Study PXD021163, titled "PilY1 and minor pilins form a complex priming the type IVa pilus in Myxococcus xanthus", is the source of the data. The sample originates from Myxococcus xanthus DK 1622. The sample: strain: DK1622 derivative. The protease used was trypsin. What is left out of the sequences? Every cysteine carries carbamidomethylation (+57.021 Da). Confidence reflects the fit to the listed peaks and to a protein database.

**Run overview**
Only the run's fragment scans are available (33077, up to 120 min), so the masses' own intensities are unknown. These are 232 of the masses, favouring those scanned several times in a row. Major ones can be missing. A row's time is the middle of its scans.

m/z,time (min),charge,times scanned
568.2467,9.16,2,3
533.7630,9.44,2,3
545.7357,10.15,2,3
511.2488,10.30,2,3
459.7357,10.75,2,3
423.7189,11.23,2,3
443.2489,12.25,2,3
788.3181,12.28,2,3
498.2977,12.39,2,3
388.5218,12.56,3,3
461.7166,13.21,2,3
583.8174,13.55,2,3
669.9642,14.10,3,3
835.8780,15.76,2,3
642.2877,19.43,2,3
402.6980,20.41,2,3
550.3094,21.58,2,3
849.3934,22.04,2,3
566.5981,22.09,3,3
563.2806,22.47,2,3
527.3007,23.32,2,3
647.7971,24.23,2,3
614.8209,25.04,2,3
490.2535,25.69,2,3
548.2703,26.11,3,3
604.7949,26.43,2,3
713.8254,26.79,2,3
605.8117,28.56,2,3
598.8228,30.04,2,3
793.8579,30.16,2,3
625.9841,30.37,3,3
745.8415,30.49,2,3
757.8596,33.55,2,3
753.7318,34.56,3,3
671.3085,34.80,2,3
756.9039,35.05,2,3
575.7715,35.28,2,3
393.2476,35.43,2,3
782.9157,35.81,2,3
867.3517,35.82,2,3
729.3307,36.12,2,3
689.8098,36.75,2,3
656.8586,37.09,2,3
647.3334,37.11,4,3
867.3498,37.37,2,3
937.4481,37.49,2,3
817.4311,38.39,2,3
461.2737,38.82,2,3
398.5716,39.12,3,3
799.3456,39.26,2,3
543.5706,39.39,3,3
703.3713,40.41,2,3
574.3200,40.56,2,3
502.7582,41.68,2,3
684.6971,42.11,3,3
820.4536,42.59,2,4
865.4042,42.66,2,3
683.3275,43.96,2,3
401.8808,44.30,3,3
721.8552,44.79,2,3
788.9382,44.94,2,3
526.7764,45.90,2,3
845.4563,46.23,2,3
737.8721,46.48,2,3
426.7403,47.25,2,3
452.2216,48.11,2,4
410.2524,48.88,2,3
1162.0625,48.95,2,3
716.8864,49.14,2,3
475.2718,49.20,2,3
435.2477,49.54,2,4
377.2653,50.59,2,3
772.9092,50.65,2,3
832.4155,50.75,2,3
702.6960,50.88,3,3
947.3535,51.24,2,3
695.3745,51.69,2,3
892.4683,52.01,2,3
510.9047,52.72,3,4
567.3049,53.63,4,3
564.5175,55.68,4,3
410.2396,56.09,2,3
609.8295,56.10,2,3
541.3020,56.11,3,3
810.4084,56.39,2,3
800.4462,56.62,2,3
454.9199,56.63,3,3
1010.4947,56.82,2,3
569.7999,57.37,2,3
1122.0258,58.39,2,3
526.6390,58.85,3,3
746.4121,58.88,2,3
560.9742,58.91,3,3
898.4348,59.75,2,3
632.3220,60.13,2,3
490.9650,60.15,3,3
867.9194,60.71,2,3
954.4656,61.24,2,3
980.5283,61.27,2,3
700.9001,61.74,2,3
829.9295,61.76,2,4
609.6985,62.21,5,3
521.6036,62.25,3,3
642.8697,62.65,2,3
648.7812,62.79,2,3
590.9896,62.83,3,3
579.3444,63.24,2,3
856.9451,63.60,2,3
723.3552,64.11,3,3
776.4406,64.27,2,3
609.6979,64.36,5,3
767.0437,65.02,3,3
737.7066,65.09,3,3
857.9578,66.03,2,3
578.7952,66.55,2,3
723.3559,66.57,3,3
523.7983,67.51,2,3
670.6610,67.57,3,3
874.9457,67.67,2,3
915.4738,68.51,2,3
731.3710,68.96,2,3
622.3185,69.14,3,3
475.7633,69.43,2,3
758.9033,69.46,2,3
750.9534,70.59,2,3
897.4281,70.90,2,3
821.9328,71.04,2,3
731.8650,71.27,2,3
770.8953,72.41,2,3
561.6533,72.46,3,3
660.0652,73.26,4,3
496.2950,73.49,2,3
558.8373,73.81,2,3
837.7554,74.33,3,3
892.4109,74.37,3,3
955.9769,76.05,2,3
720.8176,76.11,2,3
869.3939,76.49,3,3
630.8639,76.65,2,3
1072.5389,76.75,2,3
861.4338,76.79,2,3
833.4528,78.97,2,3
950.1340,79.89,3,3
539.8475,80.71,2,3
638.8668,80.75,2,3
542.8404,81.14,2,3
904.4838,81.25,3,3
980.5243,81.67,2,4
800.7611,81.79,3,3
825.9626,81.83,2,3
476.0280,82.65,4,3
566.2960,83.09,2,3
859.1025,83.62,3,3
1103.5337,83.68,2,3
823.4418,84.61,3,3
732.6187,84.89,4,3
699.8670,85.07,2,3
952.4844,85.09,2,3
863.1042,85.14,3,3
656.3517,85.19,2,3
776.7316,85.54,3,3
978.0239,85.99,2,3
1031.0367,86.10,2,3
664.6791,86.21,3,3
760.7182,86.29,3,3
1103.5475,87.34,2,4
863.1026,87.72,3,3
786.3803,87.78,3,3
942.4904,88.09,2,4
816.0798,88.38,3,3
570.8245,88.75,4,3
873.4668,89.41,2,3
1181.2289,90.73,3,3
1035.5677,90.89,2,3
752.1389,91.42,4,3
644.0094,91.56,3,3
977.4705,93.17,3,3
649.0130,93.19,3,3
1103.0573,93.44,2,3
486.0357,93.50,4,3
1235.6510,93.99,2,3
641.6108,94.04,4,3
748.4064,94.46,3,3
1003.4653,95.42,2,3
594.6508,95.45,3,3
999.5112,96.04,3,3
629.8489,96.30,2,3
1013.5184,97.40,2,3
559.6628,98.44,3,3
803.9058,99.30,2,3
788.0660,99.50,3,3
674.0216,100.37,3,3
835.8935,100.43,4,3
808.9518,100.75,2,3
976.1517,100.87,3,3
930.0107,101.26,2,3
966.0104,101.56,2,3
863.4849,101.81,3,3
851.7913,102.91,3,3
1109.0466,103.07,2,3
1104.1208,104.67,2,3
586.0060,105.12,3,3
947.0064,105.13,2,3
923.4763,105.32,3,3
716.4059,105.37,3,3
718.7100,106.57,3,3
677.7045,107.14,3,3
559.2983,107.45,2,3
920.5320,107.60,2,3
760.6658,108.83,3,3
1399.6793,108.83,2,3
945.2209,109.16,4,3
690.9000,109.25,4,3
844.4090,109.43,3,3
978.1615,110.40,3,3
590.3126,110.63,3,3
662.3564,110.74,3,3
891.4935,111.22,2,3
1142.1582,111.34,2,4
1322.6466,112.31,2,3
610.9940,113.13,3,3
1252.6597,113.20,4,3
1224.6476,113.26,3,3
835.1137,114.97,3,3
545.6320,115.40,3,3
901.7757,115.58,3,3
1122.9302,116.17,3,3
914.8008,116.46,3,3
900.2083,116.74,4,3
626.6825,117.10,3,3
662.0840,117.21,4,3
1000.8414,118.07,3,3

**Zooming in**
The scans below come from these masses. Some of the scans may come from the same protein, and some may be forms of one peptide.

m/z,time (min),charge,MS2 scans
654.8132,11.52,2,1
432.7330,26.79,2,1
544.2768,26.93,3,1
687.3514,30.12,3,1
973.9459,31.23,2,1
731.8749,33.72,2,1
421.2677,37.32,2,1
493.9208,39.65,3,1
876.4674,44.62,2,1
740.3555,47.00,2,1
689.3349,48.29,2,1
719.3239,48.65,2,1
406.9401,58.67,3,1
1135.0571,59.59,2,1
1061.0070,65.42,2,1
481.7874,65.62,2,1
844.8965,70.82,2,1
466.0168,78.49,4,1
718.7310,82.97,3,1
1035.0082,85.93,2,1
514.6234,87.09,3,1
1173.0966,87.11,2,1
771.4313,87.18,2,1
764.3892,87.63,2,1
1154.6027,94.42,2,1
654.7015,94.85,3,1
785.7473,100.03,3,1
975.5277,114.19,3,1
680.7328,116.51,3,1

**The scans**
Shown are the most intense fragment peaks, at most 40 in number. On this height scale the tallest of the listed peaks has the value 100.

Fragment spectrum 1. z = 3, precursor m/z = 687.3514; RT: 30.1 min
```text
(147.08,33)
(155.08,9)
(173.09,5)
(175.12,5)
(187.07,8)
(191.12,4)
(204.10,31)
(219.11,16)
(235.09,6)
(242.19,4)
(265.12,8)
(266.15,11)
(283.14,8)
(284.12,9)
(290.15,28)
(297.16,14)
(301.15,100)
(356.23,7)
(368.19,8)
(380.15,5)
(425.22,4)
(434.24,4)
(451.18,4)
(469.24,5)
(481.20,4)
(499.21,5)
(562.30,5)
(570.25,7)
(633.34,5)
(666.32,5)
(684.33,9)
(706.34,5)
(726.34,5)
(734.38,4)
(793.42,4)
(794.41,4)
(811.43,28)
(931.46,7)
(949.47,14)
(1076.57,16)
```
Assigned peaks: y_1 = 147.08, y_2 = 204.10, y_3 = 301.15, b_2 = 242.19, b_3 = 356.23, b_8 = 811.43, b_11 = 1076.57, y_2-NH3 = 187.07, y_3-H2O = 283.14, y_3-NH3 = 284.12, y_5-NH3 = 499.21, b_8-H2O = 793.42, b_8-NH3 = 794.41, internal PG = 155.08, internal AT = 173.09, internal APP = 266.15, internal PAQ = 297.16, internal APAQ = 368.19, internal PPAPA = 434.24, internal KNPE = 469.24, internal PPAPAQ = 562.30
Proposed peptide: LKNPESAAPPAPAQATSQPGQ, probability 90%
Source protein: Uncharacterized protein (MXAN_4024, Q1D570)

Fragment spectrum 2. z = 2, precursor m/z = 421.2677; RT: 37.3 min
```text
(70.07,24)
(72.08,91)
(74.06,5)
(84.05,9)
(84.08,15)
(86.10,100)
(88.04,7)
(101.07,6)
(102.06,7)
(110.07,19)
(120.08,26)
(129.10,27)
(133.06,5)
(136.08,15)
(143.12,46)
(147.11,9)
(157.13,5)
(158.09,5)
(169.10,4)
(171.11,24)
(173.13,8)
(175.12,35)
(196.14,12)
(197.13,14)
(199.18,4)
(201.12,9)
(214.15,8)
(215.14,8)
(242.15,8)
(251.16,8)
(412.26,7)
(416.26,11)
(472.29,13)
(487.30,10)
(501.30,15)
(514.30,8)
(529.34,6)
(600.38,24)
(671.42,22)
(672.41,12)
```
Assigned peaks: y_1 = 175.12, y_3 = 416.26, y_4 = 529.34, y_5 = 600.38, y_6 = 671.42, b_2 = 171.11, b_3 = 242.15, y_1-NH3 = 158.09, a_2 = 143.12, a_3 = 214.15, prec-H2O²⁺ = 412.26, imm(V) = 72.08, imm(Q-NH3) = 84.05, imm(L/I) = 86.10, imm(Q) = 101.07
Proposed peptide: AVAALLQR, probability 99%
Source protein: Nonribosomal peptide synthetase (MXAN_4002, Q1D591)

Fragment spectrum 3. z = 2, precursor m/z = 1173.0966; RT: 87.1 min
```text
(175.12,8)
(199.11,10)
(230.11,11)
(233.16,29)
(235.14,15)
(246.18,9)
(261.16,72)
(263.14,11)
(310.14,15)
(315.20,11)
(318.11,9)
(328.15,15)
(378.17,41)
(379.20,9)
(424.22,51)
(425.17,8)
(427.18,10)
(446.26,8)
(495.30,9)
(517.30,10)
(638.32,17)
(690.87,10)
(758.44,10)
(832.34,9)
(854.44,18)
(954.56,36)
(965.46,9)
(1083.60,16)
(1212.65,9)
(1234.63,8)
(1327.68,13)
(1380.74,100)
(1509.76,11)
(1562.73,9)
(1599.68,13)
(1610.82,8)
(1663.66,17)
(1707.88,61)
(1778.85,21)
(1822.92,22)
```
Assigned peaks: y_2 = 246.18, y_4 = 446.26, y_5 = 517.30, y_7 = 758.44, y_9 = 954.56, y_10 = 1083.60, y_11 = 1212.65, y_13 = 1380.74, y_13²⁺ = 690.87, y_15 = 1610.82, y_16 = 1707.88, y_16²⁺ = 854.44, y_17 = 1822.92, b_2 = 261.16, b_3 = 424.22, b_5 = 638.32, b_8 = 965.46, a_2 = 233.16, internal PT = 199.11, internal YV-CO = 235.14, internal YV = 263.14, internal PTE-H2O = 310.14, internal PTE = 328.15, internal YVD = 378.17, internal EPAE = 427.18
Proposed peptide: FLYVDPTEPAEEPVQLAAEVK, probability 99%
Source protein: FHA domain protein (MXAN_2464, Q1D9I9)

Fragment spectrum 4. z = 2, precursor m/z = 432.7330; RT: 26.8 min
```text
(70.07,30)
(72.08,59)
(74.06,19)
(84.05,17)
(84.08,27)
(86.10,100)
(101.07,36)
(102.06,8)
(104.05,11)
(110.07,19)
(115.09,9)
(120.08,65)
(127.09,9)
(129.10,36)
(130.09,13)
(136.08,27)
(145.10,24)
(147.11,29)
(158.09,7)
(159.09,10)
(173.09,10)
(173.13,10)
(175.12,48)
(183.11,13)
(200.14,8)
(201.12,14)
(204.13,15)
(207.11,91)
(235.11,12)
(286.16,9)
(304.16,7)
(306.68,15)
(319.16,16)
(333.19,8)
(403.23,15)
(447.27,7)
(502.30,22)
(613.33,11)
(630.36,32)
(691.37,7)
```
Assigned peaks: y_1 = 175.12, y_2 = 304.16, y_3 = 403.23, y_4 = 502.30, y_5 = 630.36, b_2 = 235.11, y_1-NH3 = 158.09, y_5-NH3 = 613.33, y_5-H2O²⁺ = 306.68, a_2 = 207.11, imm(V) = 72.08, imm(E-H2O) = 84.05, imm(Q) = 101.07, imm(E) = 102.06, imm(F) = 120.08
Proposed peptide: SFQVVER, probability 99%
Source protein: Iron-sulfur cluster-binding protein, Rieske family (MXAN_6489, Q1CYB2)

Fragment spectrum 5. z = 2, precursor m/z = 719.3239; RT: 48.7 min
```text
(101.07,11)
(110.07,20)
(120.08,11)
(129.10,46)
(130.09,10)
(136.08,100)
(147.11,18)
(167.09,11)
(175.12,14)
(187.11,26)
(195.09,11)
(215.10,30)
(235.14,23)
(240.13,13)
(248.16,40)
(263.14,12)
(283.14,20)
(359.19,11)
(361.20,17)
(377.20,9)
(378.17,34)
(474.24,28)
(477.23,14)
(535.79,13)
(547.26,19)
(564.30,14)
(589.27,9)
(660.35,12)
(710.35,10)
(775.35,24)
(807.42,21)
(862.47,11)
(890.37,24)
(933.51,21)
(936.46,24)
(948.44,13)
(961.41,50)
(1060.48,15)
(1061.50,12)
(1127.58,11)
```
Assigned peaks: y_1 = 175.12, y_5 = 474.24, y_6 = 589.27, y_7 = 775.35, y_8 = 890.37, y_9 = 961.41, y_10 = 1060.48, b_2 = 215.10, b_3 = 378.17, a_2 = 187.11, internal VY-CO = 235.14, internal VY = 263.14, imm(Y) = 136.08
Proposed peptide: DVYVADWDGGNAR, probability 99%
Source protein: Tol-Pal system protein TolB (tolB, Q1D0D0)
Apparently also in the isolation window: YFGHACVLLETK [z=2] - y_1 = 147.11, y_2 = 248.16, y_3 = 377.20, y_7 = 862.47, y_8 = 933.51, b_8 = 948.44, y_10 = 1127.58

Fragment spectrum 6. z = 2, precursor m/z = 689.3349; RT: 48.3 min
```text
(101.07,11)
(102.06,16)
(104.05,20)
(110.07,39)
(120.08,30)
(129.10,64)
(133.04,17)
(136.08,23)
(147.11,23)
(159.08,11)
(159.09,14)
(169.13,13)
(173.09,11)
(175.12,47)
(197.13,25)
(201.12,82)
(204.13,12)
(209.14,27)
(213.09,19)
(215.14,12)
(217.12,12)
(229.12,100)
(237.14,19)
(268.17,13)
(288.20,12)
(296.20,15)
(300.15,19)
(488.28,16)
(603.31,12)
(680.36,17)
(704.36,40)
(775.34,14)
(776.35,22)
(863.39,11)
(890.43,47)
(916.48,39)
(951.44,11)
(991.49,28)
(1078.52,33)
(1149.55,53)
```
Assigned peaks: y_1 = 175.12, y_2 = 288.20, y_4 = 488.28, y_5 = 603.31, y_6 = 704.36, y_7 = 890.43, y_8 = 991.49, y_9 = 1078.52, y_10 = 1149.55, b_2 = 229.12, b_3 = 300.15, a_2 = 201.12, internal AS = 159.08, imm(E) = 102.06, imm(W) = 159.09
Proposed peptide: VEASTWTDEALR, probability 99%
Source protein: Nonribosomal peptide synthetase (MXAN_4002, Q1D591)

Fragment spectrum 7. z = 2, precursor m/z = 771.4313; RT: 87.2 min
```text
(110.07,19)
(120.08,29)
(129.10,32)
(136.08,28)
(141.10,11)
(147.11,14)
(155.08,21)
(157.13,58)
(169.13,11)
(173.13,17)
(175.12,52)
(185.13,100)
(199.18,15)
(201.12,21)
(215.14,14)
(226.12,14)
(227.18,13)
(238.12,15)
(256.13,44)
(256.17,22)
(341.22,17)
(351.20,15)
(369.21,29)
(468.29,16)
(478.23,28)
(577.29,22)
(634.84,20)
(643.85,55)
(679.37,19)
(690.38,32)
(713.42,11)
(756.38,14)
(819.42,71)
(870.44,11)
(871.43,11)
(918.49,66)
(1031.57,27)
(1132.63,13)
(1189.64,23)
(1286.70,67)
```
Assigned peaks: y_1 = 175.12, y_4 = 478.23, y_5 = 577.29, y_6 = 690.38, y_7 = 819.42, y_8 = 918.49, y_9 = 1031.57, y_10 = 1132.63, y_11 = 1189.64, y_12 = 1286.70, y_12²⁺ = 643.85, y_13²⁺ = 679.37, b_2 = 185.13, b_3 = 256.17, y_12-H2O²⁺ = 634.84, a_2 = 157.13, internal PG = 155.08, internal TL = 215.14, internal APG = 226.12, internal PGT-H2O = 238.12, internal PGT = 256.13, internal PGTL = 369.21
Proposed peptide: ALAPGTLVELVSTDR, probability 99%
Source protein: UPF0033 domain-containing protein (MXAN_3207, Q1D7G5)

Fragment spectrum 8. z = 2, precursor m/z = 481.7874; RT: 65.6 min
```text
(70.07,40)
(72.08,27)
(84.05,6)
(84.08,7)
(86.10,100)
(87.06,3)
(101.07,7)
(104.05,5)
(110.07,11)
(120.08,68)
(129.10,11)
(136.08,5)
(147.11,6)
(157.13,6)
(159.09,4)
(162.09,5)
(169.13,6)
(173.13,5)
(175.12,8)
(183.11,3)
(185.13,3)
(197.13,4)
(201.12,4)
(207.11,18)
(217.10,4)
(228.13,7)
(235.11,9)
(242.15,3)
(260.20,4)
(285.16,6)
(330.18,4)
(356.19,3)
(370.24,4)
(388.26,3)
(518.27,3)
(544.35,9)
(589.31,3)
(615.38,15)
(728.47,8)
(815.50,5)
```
Assigned peaks: y_1 = 147.11, y_2 = 260.20, y_3 = 388.26, y_5 = 544.35, y_6 = 615.38, y_7 = 728.47, y_8 = 815.50, b_2 = 235.11, y_1-H2O = 129.10, y_3-H2O = 370.24, b_2-H2O = 217.10, b_3-H2O = 330.18, a_2 = 207.11, internal LA-CO = 157.13, internal SL-CO = 173.13, internal SL-H2O = 183.11, internal LA = 185.13, internal SL = 201.12, internal VQ = 228.13, internal QL = 242.15, internal GVQ = 285.16, internal AGVQ = 356.19, imm(V) = 72.08, imm(Q-NH3) = 84.05, imm(K-NH3) = 84.08, imm(L/I) = 86.10, imm(Q) = 101.07, imm(F) = 120.08
Proposed peptide: FSLAGVQLK, probability 99%
Source protein: HipA-like protein (MXAN_0097, Q1DG43)

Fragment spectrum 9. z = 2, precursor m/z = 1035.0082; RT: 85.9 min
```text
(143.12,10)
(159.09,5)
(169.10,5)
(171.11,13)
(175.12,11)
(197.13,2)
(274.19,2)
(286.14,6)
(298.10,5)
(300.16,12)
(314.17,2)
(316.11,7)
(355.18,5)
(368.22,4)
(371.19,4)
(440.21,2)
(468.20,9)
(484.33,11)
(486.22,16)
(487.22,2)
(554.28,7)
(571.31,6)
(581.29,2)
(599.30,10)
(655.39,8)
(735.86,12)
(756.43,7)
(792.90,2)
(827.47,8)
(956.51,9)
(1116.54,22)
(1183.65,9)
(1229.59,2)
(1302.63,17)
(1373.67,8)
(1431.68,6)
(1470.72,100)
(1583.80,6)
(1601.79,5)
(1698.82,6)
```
Assigned peaks: y_1 = 175.12, y_2 = 274.19, y_4 = 484.33, y_6 = 655.39, y_7 = 756.43, y_8 = 827.47, y_9 = 956.51, y_10 = 1116.54, y_11 = 1302.63, y_12 = 1373.67, y_13 = 1470.72, y_13²⁺ = 735.86, y_14 = 1583.80, y_15 = 1698.82, b_2 = 171.11, b_3 = 300.16, b_4 = 371.19, b_5 = 486.22, b_6 = 599.30, b_5-H2O = 468.20, b_6-H2O = 581.29, a_2 = 143.12, a_6 = 571.31, internal PA = 169.10, internal EAD-H2O = 298.10, internal LEA = 314.17, internal EAD = 316.11, internal PAW = 355.18, imm(W) = 159.09
Proposed peptide: GLEADLPAWCEATGNPLVR, probability 99%
Source protein: UPF0033 domain-containing protein (MXAN_3207, Q1D7G5)

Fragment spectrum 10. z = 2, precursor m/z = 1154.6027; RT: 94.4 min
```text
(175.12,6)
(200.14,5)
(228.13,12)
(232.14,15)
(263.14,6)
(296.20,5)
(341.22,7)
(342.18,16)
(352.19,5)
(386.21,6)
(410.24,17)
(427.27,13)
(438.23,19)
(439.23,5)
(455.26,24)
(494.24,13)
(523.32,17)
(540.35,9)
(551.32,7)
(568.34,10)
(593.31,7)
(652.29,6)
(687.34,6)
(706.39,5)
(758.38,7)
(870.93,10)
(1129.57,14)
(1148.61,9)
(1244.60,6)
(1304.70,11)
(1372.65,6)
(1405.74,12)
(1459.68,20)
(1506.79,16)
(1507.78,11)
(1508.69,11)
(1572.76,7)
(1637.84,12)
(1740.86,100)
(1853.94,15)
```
Assigned peaks: y_1 = 175.12, y_3 = 439.23, y_5 = 687.34, y_6 = 758.38, y_10 = 1129.57, y_11 = 1244.60, y_12 = 1372.65, y_13 = 1459.68, y_14 = 1572.76, y_16 = 1740.86, y_16²⁺ = 870.93, y_17 = 1853.94, b_3 = 228.13, b_4 = 342.18, b_5 = 455.26, b_6 = 568.34, b_5-NH3 = 438.23, b_6-NH3 = 551.32, a_3 = 200.14, a_5 = 427.27, a_6 = 540.35, internal INI = 341.22
Proposed peptide: GGINILPALSQDGSQVAFTTYR, probability 99%
Source protein: Tol-Pal system protein TolB (tolB, Q1D0D0)

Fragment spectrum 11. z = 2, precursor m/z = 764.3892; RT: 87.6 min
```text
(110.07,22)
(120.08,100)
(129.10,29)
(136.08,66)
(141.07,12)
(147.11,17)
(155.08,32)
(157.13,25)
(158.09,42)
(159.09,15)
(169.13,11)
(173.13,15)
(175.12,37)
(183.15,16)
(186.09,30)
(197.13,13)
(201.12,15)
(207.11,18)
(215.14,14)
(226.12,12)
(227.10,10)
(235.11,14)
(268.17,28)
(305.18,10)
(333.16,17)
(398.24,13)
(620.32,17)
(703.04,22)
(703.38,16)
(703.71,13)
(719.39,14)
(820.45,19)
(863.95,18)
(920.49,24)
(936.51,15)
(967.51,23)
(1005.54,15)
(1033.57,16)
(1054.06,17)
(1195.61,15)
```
Assigned peaks: y_1 = 147.11, y_3 = 305.18, y_6 = 620.32, y_7 = 719.39, y_8 = 820.45, y_9 = 967.51, y_11 = 1195.61, b_2 = 186.09, b_3 = 333.16, y_1-H2O = 129.10, a_2 = 158.09, imm(F) = 120.08
Proposed peptide: NAFDLFTVSVETGK, probability 99%
Source protein: Tol-Pal system protein TolB (tolB, Q1D0D0)

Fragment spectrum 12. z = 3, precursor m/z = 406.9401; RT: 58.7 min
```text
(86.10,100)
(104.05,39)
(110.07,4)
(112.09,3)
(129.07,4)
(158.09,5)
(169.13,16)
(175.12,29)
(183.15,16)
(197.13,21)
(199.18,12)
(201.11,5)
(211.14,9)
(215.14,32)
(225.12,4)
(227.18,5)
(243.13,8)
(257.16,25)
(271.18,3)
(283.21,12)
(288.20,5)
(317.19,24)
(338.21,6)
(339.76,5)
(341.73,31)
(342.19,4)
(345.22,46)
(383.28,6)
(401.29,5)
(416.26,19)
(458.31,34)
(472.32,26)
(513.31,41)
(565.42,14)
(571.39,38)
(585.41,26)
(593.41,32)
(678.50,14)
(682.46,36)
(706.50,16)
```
Assigned peaks: y_1 = 175.12, y_3 = 317.19, y_4 = 416.26, y_5 = 513.31, y_5²⁺ = 257.16, b_2 = 227.18, b_5 = 593.41, b_6 = 706.50, y_1-NH3 = 158.09, b_5-H2O²⁺ = 288.20, a_2 = 199.18, a_5 = 565.42, a_6 = 678.50, internal PV-CO = 169.13, internal PL-CO = 183.15, internal PV = 197.13, internal PL = 211.14, imm(L/I) = 86.10, imm(R-NH3) = 112.09
Proposed peptide: LLRPLLPVAAR, probability 99%
Source protein: Iron-sulfur cluster-binding protein, Rieske family (MXAN_6489, Q1CYB2)
Apparently also in the isolation window: MPLALIR [z=2] - b_3 = 342.19, y_3 = 401.29, y_4 = 472.32, y_5 = 585.41, y_6 = 682.46

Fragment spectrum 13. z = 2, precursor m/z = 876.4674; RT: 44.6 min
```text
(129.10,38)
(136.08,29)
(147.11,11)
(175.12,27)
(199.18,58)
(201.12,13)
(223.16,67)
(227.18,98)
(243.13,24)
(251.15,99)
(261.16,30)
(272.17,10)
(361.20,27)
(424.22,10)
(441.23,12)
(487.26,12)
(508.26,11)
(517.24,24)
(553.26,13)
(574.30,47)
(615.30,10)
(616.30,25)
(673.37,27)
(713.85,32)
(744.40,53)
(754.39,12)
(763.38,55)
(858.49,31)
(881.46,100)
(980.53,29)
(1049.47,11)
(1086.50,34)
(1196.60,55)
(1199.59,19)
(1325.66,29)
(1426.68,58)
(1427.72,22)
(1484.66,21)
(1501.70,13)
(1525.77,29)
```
Assigned peaks: y_1 = 175.12, y_2 = 272.17, y_5 = 487.26, y_6 = 574.30, y_7 = 673.37, y_8 = 744.40, y_9 = 881.46, y_9²⁺ = 441.23, y_10 = 980.53, y_12 = 1196.60, y_13 = 1325.66, y_14 = 1426.68, y_14²⁺ = 713.85, y_15 = 1525.77, y_15²⁺ = 763.38, b_2 = 227.18, b_7-H2O = 754.39, a_2 = 199.18, internal VT = 201.12
Proposed peptide: LIVTESEVHAVSGGTPR, probability 99%
Source protein: Thioesterase domain protein (MXAN_4394, Q1D456)

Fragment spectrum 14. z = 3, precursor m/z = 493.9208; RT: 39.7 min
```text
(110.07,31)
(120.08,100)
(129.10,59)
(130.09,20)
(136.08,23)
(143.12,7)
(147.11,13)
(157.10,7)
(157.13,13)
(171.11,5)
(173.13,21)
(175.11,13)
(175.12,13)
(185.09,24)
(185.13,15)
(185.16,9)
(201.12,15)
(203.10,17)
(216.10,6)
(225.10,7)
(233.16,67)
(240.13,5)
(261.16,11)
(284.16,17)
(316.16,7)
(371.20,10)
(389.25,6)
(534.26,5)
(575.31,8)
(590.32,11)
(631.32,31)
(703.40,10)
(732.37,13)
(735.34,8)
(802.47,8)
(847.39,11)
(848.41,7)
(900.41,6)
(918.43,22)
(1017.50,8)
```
Assigned peaks: y_1 = 147.11, y_3 = 371.20, y_4 = 534.26, y_5 = 631.32, y_5²⁺ = 316.16, y_6 = 732.37, y_7 = 847.39, y_8 = 918.43, y_9 = 1017.50, b_2 = 261.16, y_1-H2O = 129.10, y_1-NH3 = 130.09, y_8-H2O = 900.41, a_2 = 233.16, internal VA-CO = 143.12, internal VA = 171.11, internal TV-CO = 173.13, internal TT-CO = 175.11, internal TT-H2O = 185.09, internal TV = 201.12, internal TT = 203.10, internal SH = 225.10, imm(H) = 110.07, imm(F) = 120.08, imm(Y) = 136.08
Proposed peptide: FITTVADTPYSHK, probability 99%
Source protein: Iron-sulfur cluster-binding protein, Rieske family (MXAN_6489, Q1CYB2)

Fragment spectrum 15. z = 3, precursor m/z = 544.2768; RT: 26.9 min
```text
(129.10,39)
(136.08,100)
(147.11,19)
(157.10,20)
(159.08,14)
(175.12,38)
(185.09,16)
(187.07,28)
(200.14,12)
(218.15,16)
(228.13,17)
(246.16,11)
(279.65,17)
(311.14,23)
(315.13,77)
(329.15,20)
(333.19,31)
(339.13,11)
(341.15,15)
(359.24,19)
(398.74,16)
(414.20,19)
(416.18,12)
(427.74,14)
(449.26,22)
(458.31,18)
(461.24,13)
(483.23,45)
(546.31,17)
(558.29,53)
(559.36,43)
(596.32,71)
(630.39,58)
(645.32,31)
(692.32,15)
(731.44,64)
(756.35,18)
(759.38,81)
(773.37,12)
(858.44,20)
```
Assigned peaks: y_1 = 147.11, y_2 = 218.15, y_5 = 461.24, y_6 = 558.29, y_6²⁺ = 279.65, y_7 = 645.32, y_8 = 773.37, b_4 = 483.23, b_5 = 596.32, b_6 = 759.38, b_7 = 858.44, y_1-H2O = 129.10, y_2-H2O = 200.14, y_8-NH3 = 756.35, internal SP-CO = 157.10, internal GE-CO = 159.08, internal SP = 185.09, internal GE = 187.07, internal VQ = 228.13, internal GGEA = 315.13, internal PGGE = 341.15, imm(Y) = 136.08
Proposed peptide: NRPDIYVQSPGGEAK, probability 99%
Source protein: Tol-Pal system protein TolB (tolB, Q1D0D0)

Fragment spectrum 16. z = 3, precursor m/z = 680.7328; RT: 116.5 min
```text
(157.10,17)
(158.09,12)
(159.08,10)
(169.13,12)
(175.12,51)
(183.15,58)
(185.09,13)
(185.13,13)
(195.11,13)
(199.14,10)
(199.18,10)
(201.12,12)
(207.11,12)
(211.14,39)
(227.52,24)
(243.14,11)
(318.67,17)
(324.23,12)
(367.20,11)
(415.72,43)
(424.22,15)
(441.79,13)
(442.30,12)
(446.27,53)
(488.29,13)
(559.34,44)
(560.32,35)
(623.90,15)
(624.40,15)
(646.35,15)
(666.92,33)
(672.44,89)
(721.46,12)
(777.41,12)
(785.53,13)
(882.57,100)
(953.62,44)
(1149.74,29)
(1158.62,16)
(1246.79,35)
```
Assigned peaks: y_1 = 175.12, y_4 = 446.27, y_6 = 672.44, y_7 = 785.53, y_8 = 882.57, y_8²⁺ = 441.79, y_9 = 953.62, y_11 = 1149.74, y_12 = 1246.79, y_12²⁺ = 623.90, b_2 = 159.08, b_13 = 1158.62, y_1-NH3 = 158.09, internal PS-CO = 157.10, internal PI-CO = 183.15, internal PS = 185.09, internal LA = 185.13, internal PP = 195.11, internal LS = 201.12, internal PI = 211.14, internal PIL = 324.23, internal PPPPV = 488.29, y_12²⁺ M+1 = 624.40
Proposed peptide: GTPSGLSPPPPVAPILLSLAR, probability 90%
Source protein: Nonribosomal peptide synthetase (MXAN_4002, Q1D591)

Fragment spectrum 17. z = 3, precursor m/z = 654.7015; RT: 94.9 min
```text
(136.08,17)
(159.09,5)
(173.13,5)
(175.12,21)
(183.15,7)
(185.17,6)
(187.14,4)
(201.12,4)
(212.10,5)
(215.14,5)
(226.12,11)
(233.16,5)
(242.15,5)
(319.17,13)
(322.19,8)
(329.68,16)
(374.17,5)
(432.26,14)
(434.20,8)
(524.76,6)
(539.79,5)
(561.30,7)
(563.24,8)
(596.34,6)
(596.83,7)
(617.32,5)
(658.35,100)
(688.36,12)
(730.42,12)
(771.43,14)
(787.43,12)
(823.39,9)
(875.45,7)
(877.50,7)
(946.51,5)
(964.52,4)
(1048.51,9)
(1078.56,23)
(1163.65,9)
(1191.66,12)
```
Assigned peaks: y_1 = 175.12, y_4 = 432.26, y_5 = 561.30, y_6 = 658.35, y_6²⁺ = 329.68, y_7 = 771.43, b_6 = 730.42, b_7 = 877.50, b_8 = 964.52, b_9 = 1078.56, b_9²⁺ = 539.79, b_10 = 1191.66, b_10²⁺ = 596.34, b_8-H2O = 946.51, a_10 = 1163.65, internal SL-CO = 173.13, internal SL = 201.12, imm(Y) = 136.08, b_10²⁺ M+1 = 596.83
Proposed peptide: LRLPSYFSNLLPEGSLR, probability 99%
Source protein: HipA-like protein (MXAN_0097, Q1DG43)

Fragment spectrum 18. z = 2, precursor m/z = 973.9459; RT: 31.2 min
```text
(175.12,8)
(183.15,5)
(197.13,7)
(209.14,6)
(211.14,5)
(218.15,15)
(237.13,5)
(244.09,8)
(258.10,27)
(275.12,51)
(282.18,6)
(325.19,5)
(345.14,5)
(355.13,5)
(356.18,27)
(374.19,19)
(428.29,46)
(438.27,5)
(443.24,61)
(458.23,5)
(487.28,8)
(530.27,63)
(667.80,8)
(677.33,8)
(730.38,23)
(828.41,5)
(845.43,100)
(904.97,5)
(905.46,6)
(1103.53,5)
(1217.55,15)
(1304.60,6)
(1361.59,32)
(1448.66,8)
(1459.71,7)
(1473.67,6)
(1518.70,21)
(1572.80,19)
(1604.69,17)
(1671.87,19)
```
Assigned peaks: y_1 = 175.12, y_4 = 443.24, y_5 = 530.27, y_6 = 677.33, y_8 = 845.43, y_10 = 1103.53, y_11 = 1217.55, y_12 = 1304.60, y_13 = 1361.59, y_15 = 1604.69, b_4 = 458.23, y_7-H2O = 730.38, y_8-NH3 = 828.41, b_2-H2O = 197.13, b_3-H2O = 325.19, internal QD = 244.09, internal TQD = 345.14
Proposed peptide: LTQDQGSNEEPAFSPNGR, probability 99%
Source protein: Tol-Pal system protein TolB (tolB, Q1D0D0)

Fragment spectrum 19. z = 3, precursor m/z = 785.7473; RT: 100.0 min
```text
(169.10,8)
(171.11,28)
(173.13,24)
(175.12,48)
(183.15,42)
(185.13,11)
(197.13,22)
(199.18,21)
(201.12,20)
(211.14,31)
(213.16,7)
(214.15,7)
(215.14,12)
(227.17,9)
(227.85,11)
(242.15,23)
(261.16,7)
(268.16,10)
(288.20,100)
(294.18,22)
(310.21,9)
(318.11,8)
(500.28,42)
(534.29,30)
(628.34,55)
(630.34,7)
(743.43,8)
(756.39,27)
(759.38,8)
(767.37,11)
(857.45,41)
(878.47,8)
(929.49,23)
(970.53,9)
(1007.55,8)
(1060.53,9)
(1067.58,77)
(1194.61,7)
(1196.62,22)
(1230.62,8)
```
Assigned peaks: y_1 = 175.12, y_2 = 288.20, y_4 = 500.28, y_6 = 628.34, y_7 = 756.39, y_8 = 857.45, y_9 = 970.53, y_10 = 1067.58, y_10²⁺ = 534.29, y_11 = 1196.62, b_2 = 171.11, b_7 = 630.34, b_8 = 743.43, b_10 = 929.49, b_11 = 1060.53, internal AP = 169.10, internal PL-CO = 183.15, internal AL = 185.13, internal LT-H2O = 197.13, internal PL = 211.14, internal LT = 215.14, internal GIA = 242.15, internal ADM = 318.11
Proposed peptide: VALTTSGIADMVEPLTQGAPDLR, probability 99%
Source protein: Nonribosomal peptide synthetase (MXAN_4002, Q1D591)

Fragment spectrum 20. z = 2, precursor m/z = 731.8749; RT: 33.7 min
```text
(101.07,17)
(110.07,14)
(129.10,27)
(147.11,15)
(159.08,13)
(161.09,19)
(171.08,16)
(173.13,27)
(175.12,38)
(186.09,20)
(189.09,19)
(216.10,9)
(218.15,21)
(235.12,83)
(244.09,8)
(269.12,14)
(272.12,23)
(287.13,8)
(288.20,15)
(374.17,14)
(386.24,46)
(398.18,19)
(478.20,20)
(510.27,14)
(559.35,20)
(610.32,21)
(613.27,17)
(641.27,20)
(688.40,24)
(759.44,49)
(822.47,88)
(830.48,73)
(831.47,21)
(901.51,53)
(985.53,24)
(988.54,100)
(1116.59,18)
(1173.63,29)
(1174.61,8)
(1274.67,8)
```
Assigned peaks: y_1 = 175.12, y_2 = 288.20, y_5 = 559.35, y_6 = 688.40, y_7 = 759.44, y_8 = 830.48, y_9 = 901.51, y_10 = 988.54, y_11 = 1116.59, y_12 = 1173.63, y_13 = 1274.67, b_2 = 189.09, b_2-H2O = 171.08, b_3-H2O = 272.12, a_2 = 161.09, internal TG = 159.08, internal GQ = 186.09, internal QS = 216.10, internal TGQ-H2O = 269.12, internal TGQ = 287.13, internal STGQ = 374.17, imm(Q) = 101.07
Proposed peptide: TSTGQSAAAEATVLR, probability 90%
Source protein: Uncharacterized protein (MXAN_5329, Q1D1J4)

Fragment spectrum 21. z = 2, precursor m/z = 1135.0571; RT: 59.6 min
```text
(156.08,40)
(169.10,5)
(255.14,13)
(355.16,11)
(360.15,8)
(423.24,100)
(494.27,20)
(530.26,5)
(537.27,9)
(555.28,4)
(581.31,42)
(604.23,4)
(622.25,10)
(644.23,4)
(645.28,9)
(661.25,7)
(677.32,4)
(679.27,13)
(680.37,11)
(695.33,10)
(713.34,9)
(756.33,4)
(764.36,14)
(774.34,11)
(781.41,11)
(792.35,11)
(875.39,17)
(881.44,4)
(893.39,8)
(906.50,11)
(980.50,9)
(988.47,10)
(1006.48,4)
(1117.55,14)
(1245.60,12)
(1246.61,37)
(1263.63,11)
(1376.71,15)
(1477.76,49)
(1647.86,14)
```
Assigned peaks: y_1 = 156.08, y_2 = 255.14, y_4 = 423.24, y_5 = 494.27, y_6 = 581.31, y_7 = 680.37, y_8 = 781.41, y_12 = 1263.63, y_13 = 1376.71, y_14 = 1477.76, y_16 = 1647.86, b_6 = 622.25, b_7 = 679.27, b_8 = 792.35, b_9 = 893.39, b_10 = 1006.48, y_12-H2O = 1245.60, y_12-NH3 = 1246.61, b_6-H2O = 604.23, b_7-H2O = 661.25, b_8-H2O = 774.34, b_9-H2O = 875.39, b_10-H2O = 988.47, a_8 = 764.36, internal AP = 169.10, internal QPE = 355.16, internal SGSQ = 360.15, internal PEQTV = 555.28
Proposed peptide: FDSGSQGITLQPEQTVSAPAVH, probability 99%
Source protein: Conserved domain protein (MXAN_1380, Q1DCI6)

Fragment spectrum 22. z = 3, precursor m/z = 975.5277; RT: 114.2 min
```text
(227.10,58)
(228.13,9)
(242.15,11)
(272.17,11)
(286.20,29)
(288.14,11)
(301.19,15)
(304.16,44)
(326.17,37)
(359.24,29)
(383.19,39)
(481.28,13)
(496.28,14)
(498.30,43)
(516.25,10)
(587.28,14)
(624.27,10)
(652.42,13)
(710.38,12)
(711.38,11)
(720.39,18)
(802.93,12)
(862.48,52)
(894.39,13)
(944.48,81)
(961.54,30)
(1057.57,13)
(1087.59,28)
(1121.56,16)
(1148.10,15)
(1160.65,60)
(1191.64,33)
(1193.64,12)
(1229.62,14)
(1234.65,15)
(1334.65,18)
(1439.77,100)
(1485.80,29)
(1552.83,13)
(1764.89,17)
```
Assigned peaks: y_2 = 304.16, y_4 = 516.25, y_5 = 587.28, y_8 = 944.48, y_9 = 1057.57, y_11 = 1229.62, y_13 = 1439.77, y_16 = 1764.89, b_7 = 720.39, b_9 = 862.48, b_10 = 961.54, b_10²⁺ = 481.28, b_12 = 1160.65, b_15 = 1485.80, y_13-H2O²⁺ = 711.38, b_22-NH3²⁺ = 1087.59, internal PE = 227.10, internal LGA = 242.15, internal PEV = 326.17, internal PLGD = 383.19, internal PLGDL = 496.28
Proposed peptide: HLGALLDAAVAQPEVPLGDLPLFAPDER, probability 90%
Source protein: Nonribosomal peptide synthetase (MXAN_4002, Q1D591)

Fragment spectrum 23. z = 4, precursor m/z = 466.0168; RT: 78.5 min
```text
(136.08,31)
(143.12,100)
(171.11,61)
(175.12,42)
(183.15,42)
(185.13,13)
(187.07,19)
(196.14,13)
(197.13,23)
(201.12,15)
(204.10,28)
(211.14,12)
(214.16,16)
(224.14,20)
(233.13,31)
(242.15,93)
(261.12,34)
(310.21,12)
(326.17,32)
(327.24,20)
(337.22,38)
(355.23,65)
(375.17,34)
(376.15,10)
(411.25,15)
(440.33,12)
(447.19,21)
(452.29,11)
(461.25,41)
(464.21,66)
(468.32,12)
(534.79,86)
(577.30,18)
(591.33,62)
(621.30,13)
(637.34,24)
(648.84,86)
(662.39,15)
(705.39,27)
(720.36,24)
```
Assigned peaks: y_1 = 175.12, y_3 = 411.25, y_5 = 637.34, y_7²⁺ = 461.25, y_8²⁺ = 534.79, y_9²⁺ = 591.33, y_10²⁺ = 648.84, y_11²⁺ = 705.39, b_2 = 242.15, b_3 = 355.23, b_4 = 452.29, b_2-H2O = 224.14, b_3-H2O = 337.22, b_6-H2O = 662.39, a_2 = 214.16, a_3 = 327.24, internal LP-CO = 183.15, internal LP = 211.14, internal PLD = 326.17
Proposed peptide: QLLPLDLFQRPEHVR, probability 99%
Source protein: Deoxyguanosinetriphosphate triphosphohydrolase (MXAN_5163, Q1D207)

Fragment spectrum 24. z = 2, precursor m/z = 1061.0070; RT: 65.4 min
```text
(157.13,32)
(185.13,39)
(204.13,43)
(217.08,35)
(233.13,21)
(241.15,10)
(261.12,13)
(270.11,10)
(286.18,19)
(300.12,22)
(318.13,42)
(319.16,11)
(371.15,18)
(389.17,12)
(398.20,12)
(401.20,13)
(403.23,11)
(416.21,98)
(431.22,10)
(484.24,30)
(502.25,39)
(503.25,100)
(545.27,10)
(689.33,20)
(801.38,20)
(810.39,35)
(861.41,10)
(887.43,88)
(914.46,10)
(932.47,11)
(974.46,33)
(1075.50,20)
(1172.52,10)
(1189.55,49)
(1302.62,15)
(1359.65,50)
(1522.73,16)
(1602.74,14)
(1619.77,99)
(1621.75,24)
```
Assigned peaks: y_2 = 204.13, y_3 = 319.16, y_4 = 416.21, y_5 = 503.25, y_6 = 689.33, y_8 = 887.43, y_9 = 974.46, y_10 = 1075.50, y_11 = 1189.55, y_12 = 1302.62, y_13 = 1359.65, y_14 = 1522.73, y_15 = 1619.77, y_15²⁺ = 810.39, b_2 = 185.13, b_3 = 286.18, b_4 = 401.20, b_5 = 502.25, b_9 = 932.47, y_4-H2O = 398.20, y_11-NH3 = 1172.52, y_15-NH3 = 1602.74, b_5-H2O = 484.24, b_8-H2O = 801.38, b_9-H2O = 914.46, a_2 = 157.13, internal TD = 217.08, internal PY-CO = 233.13, internal PY = 261.12, internal PDG = 270.11, internal SPD = 300.12, internal TDT = 318.13, internal PYGLN = 545.27
Proposed peptide: ALTDTPYGLNTSPTWSPDGK, probability 99%
Source protein: Tol-Pal system protein TolB (tolB, Q1D0D0)

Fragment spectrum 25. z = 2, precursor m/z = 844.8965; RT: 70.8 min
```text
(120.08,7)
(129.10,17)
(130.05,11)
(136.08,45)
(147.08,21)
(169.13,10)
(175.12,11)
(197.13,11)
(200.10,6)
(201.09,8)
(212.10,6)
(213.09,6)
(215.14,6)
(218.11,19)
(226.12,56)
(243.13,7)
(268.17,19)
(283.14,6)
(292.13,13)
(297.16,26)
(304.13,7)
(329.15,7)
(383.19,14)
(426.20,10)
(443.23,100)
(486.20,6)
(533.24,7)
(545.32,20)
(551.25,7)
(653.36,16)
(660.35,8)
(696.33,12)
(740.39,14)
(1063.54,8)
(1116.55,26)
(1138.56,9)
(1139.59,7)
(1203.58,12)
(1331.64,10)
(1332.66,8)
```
Assigned peaks: y_1 = 147.08, y_2 = 218.11, y_4 = 443.23, y_6 = 653.36, y_7 = 740.39, y_10 = 1138.56, b_5 = 551.25, y_1-NH3 = 130.05, y_2-H2O = 200.10, y_2-NH3 = 201.09, y_3-NH3 = 329.15, y_4-NH3 = 426.20, b_3-H2O = 304.13, b_5-H2O = 533.24, internal PD = 213.09, internal PQ = 226.12, internal YQ = 292.13, internal PQA = 297.16, internal PDWS = 486.20, internal PDWSPL = 696.33, imm(Y) = 136.08
Proposed peptide: GTYQTPDWSPLPQAQ, probability 90%
Source protein: Tol-Pal system protein TolB (tolB, Q1D0D0)

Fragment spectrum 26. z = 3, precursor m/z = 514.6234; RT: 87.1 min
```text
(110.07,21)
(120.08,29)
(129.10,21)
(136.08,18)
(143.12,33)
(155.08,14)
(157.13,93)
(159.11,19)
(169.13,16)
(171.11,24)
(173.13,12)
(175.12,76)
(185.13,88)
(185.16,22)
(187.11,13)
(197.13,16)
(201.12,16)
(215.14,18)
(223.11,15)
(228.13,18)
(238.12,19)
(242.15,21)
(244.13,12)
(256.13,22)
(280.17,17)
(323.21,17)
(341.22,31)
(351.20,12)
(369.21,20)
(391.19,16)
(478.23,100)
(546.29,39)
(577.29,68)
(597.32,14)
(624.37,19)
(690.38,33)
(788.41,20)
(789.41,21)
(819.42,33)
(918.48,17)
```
Same neutral mass as scan 7, at another charge and at about the same time. Shared peaks include scan 7's b_2, y_1, y_4, y_5, y_6, y_7 and y_8.
Assigned peaks: y_1 = 175.12, y_3 = 391.19, y_4 = 478.23, y_5 = 577.29, y_6 = 690.38, y_7 = 819.42, y_8 = 918.48, b_2 = 185.13, b_7 = 624.37, a_2 = 157.13, internal PG = 155.08, internal VS-CO = 159.11, internal VS = 187.11, internal TL-H2O = 197.13, internal TL = 215.14, internal PGT-H2O = 238.12, internal PGT = 256.13, internal PGTL = 369.21, internal PGTLVE = 597.32
Proposed peptide: ALAPGTLVELVSTDR, probability 99%
Source protein: UPF0033 domain-containing protein (MXAN_3207, Q1D7G5)

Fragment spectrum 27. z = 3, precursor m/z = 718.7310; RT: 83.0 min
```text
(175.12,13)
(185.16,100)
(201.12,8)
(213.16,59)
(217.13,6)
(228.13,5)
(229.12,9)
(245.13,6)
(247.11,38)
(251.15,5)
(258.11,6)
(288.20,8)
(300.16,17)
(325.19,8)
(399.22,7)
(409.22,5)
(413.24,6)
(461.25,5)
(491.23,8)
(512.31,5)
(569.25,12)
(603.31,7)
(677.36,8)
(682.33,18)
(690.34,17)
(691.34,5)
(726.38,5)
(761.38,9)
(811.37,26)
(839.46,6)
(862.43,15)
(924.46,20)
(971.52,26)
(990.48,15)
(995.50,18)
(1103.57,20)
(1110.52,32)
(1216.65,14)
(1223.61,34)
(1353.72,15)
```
Assigned peaks: y_1 = 175.12, y_2 = 288.20, y_5 = 603.31, y_6 = 690.34, y_7 = 761.38, y_8 = 862.43, y_9 = 990.48, y_10 = 1103.57, y_11 = 1216.65, y_12 = 1353.72, y_12²⁺ = 677.36, y_18²⁺ = 971.52, b_2 = 213.16, a_2 = 185.16, internal LS = 201.12, internal HL = 251.15
Proposed peptide: VLSTSITVHLLQTASGEELR, probability 99%
Source protein: Thioesterase domain protein (MXAN_4394, Q1D456)

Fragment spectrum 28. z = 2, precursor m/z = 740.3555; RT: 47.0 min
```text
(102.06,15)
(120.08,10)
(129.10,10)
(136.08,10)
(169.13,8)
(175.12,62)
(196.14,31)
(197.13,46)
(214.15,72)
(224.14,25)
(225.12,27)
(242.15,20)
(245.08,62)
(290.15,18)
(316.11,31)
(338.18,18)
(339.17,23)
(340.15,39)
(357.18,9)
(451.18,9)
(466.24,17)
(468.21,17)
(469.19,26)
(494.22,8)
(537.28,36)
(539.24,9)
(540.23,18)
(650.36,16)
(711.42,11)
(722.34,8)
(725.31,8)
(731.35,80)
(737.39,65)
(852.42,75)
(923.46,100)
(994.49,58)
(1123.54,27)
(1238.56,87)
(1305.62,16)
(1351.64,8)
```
Assigned peaks: y_1 = 175.12, y_2 = 338.18, y_3 = 466.24, y_4 = 537.28, y_5 = 650.36, y_6 = 737.39, y_7 = 852.42, y_8 = 923.46, y_9 = 994.49, y_10 = 1123.54, y_11 = 1238.56, y_12 = 1351.64, b_2 = 242.15, b_3 = 357.18, b_2-H2O = 224.14, b_2-NH3 = 225.12, b_3-H2O = 339.17, b_3-NH3 = 340.15, b_4-H2O = 468.21, b_4-NH3 = 469.19, b_5-H2O = 539.24, b_5-NH3 = 540.23, b_7-H2O = 725.31, a_2 = 214.15, prec-H2O²⁺ = 731.35, internal DE = 245.08, internal DEA = 316.11, imm(E) = 102.06, imm(Y) = 136.08
Proposed peptide: QLDEAADSLAQYR, probability 99%
Source protein: Conserved domain protein (MXAN_1380, Q1DCI6)

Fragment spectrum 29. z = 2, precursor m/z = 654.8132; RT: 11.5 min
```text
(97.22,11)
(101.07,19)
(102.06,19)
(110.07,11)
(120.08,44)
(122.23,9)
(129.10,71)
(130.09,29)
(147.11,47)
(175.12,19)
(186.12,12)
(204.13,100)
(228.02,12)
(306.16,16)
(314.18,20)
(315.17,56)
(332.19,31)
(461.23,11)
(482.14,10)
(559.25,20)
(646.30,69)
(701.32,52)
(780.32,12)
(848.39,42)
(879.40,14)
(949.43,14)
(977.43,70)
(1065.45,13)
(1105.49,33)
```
Assigned peaks: y_1 = 147.11, y_2 = 204.13, y_3 = 332.19, y_4 = 461.23, b_5 = 559.25, b_7 = 701.32, b_8 = 848.39, b_9 = 977.43, b_10 = 1105.49, y_1-H2O = 129.10, y_1-NH3 = 130.09, y_2-H2O = 186.12, y_3-H2O = 314.18, y_3-NH3 = 315.17, a_9 = 949.43, prec-NH3²⁺ = 646.30, imm(Q) = 101.07, imm(E) = 102.06, imm(F) = 120.08
Proposed peptide: RETGDAAFEQGK, probability 99%
Source protein: Uncharacterized protein (MXAN_4024, Q1D570)

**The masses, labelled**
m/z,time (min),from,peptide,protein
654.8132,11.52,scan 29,RETGDAAFEQGK,Uncharacterized protein (Q1D570)
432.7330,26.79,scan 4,SFQVVER,"Iron-sulfur cluster-binding protein, Rieske family (Q1CYB2)"
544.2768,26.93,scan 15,NRPDIYVQSPGGEAK,tolB
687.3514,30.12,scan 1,LKNPESAAPPAPAQATSQPGQ,Uncharacterized protein (Q1D570)
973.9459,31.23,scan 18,LTQDQGSNEEPAFSPNGR,tolB
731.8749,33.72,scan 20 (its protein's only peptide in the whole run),TSTGQSAAAEATVLR,Uncharacterized protein (Q1D1J4) (rests on one peptide)
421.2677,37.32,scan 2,AVAALLQR,Nonribosomal peptide synthetase (Q1D591)
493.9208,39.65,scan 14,FITTVADTPYSHK,"Iron-sulfur cluster-binding protein, Rieske family (Q1CYB2)"
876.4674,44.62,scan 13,LIVTESEVHAVSGGTPR,Thioesterase domain protein (Q1D456)
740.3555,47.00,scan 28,QLDEAADSLAQYR,Conserved domain protein (Q1DCI6)
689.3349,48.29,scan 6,VEASTWTDEALR,Nonribosomal peptide synthetase (Q1D591)
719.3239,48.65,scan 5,DVYVADWDGGNAR,tolB
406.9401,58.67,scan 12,LLRPLLPVAAR,"Iron-sulfur cluster-binding protein, Rieske family (Q1CYB2)"
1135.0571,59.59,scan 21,FDSGSQGITLQPEQTVSAPAVH,Conserved domain protein (Q1DCI6)
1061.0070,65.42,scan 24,ALTDTPYGLNTSPTWSPDGK,tolB
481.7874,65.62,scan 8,FSLAGVQLK,HipA-like protein (Q1DG43)
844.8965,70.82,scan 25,GTYQTPDWSPLPQAQ,tolB
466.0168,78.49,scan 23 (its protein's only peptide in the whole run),QLLPLDLFQRPEHVR,Deoxyguanosinetriphosphate triphosphohydrolase (Q1D207) (rests on one peptide)
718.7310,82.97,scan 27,VLSTSITVHLLQTASGEELR,Thioesterase domain protein (Q1D456)
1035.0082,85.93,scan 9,GLEADLPAWCEATGNPLVR,UPF0033 domain-containing protein (Q1D7G5)
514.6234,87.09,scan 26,ALAPGTLVELVSTDR,UPF0033 domain-containing protein (Q1D7G5)
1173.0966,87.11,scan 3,FLYVDPTEPAEEPVQLAAEVK,FHA domain protein (Q1D9I9)
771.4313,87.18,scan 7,ALAPGTLVELVSTDR,UPF0033 domain-containing protein (Q1D7G5)
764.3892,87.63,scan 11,NAFDLFTVSVETGK,tolB
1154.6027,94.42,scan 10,GGINILPALSQDGSQVAFTTYR,tolB
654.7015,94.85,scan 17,LRLPSYFSNLLPEGSLR,HipA-like protein (Q1DG43)
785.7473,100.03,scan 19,VALTTSGIADMVEPLTQGAPDLR,Nonribosomal peptide synthetase (Q1D591)
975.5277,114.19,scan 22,HLGALLDAAVAQPEVPLGDLPLFAPDER,Nonribosomal peptide synthetase (Q1D591)
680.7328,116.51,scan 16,GTPSGLSPPPPVAPILLSLAR,Nonribosomal peptide synthetase (Q1D591)

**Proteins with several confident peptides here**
- Scans 1 and 29: 2 peptides of Uncharacterized protein (MXAN_4024, Q1D570). These scans cover residues 182-193 and 308-328 of its 328 residues.
- Scans 2, 6, 16, 19 and 22: 5 peptides of Nonribosomal peptide synthetase (MXAN_4002, Q1D591). These scans cover residues 60-67, 128-150, 777-788, 852-872 and 1121-1148 of its 1777 residues.
- Scans 4, 12 and 14: 3 peptides of Iron-sulfur cluster-binding protein, Rieske family (MXAN_6489, Q1CYB2). These scans cover residues 99-105, 268-278 and 294-306 of its 349 residues.
- Scans 5, 10, 11, 15, 18, 24 and 25: 7 peptides of Tol-Pal system protein TolB (tolB, Q1D0D0). These scans cover residues 178-190, 195-216, 218-232, 277-296, 351-364, 368-385 and 417-431 of its 431 residues.
- Scans 7, 9 and 26: 2 peptides of UPF0033 domain-containing protein (MXAN_3207, Q1D7G5). These scans cover residues 27-60 of its 76 residues.
- Scans 8 and 17: 2 peptides of HipA-like protein (MXAN_0097, Q1DG43). These scans cover residues 64-80 and 142-150 of its 409 residues.
- Scans 13 and 27: 2 peptides of Thioesterase domain protein (MXAN_4394, Q1D456). These scans cover residues 81-100 and 112-128 of its 143 residues.
- Scans 21 and 28: 2 peptides of Conserved domain protein (MXAN_1380, Q1DCI6). These scans cover residues 49-61 and 71-92 of its 92 residues.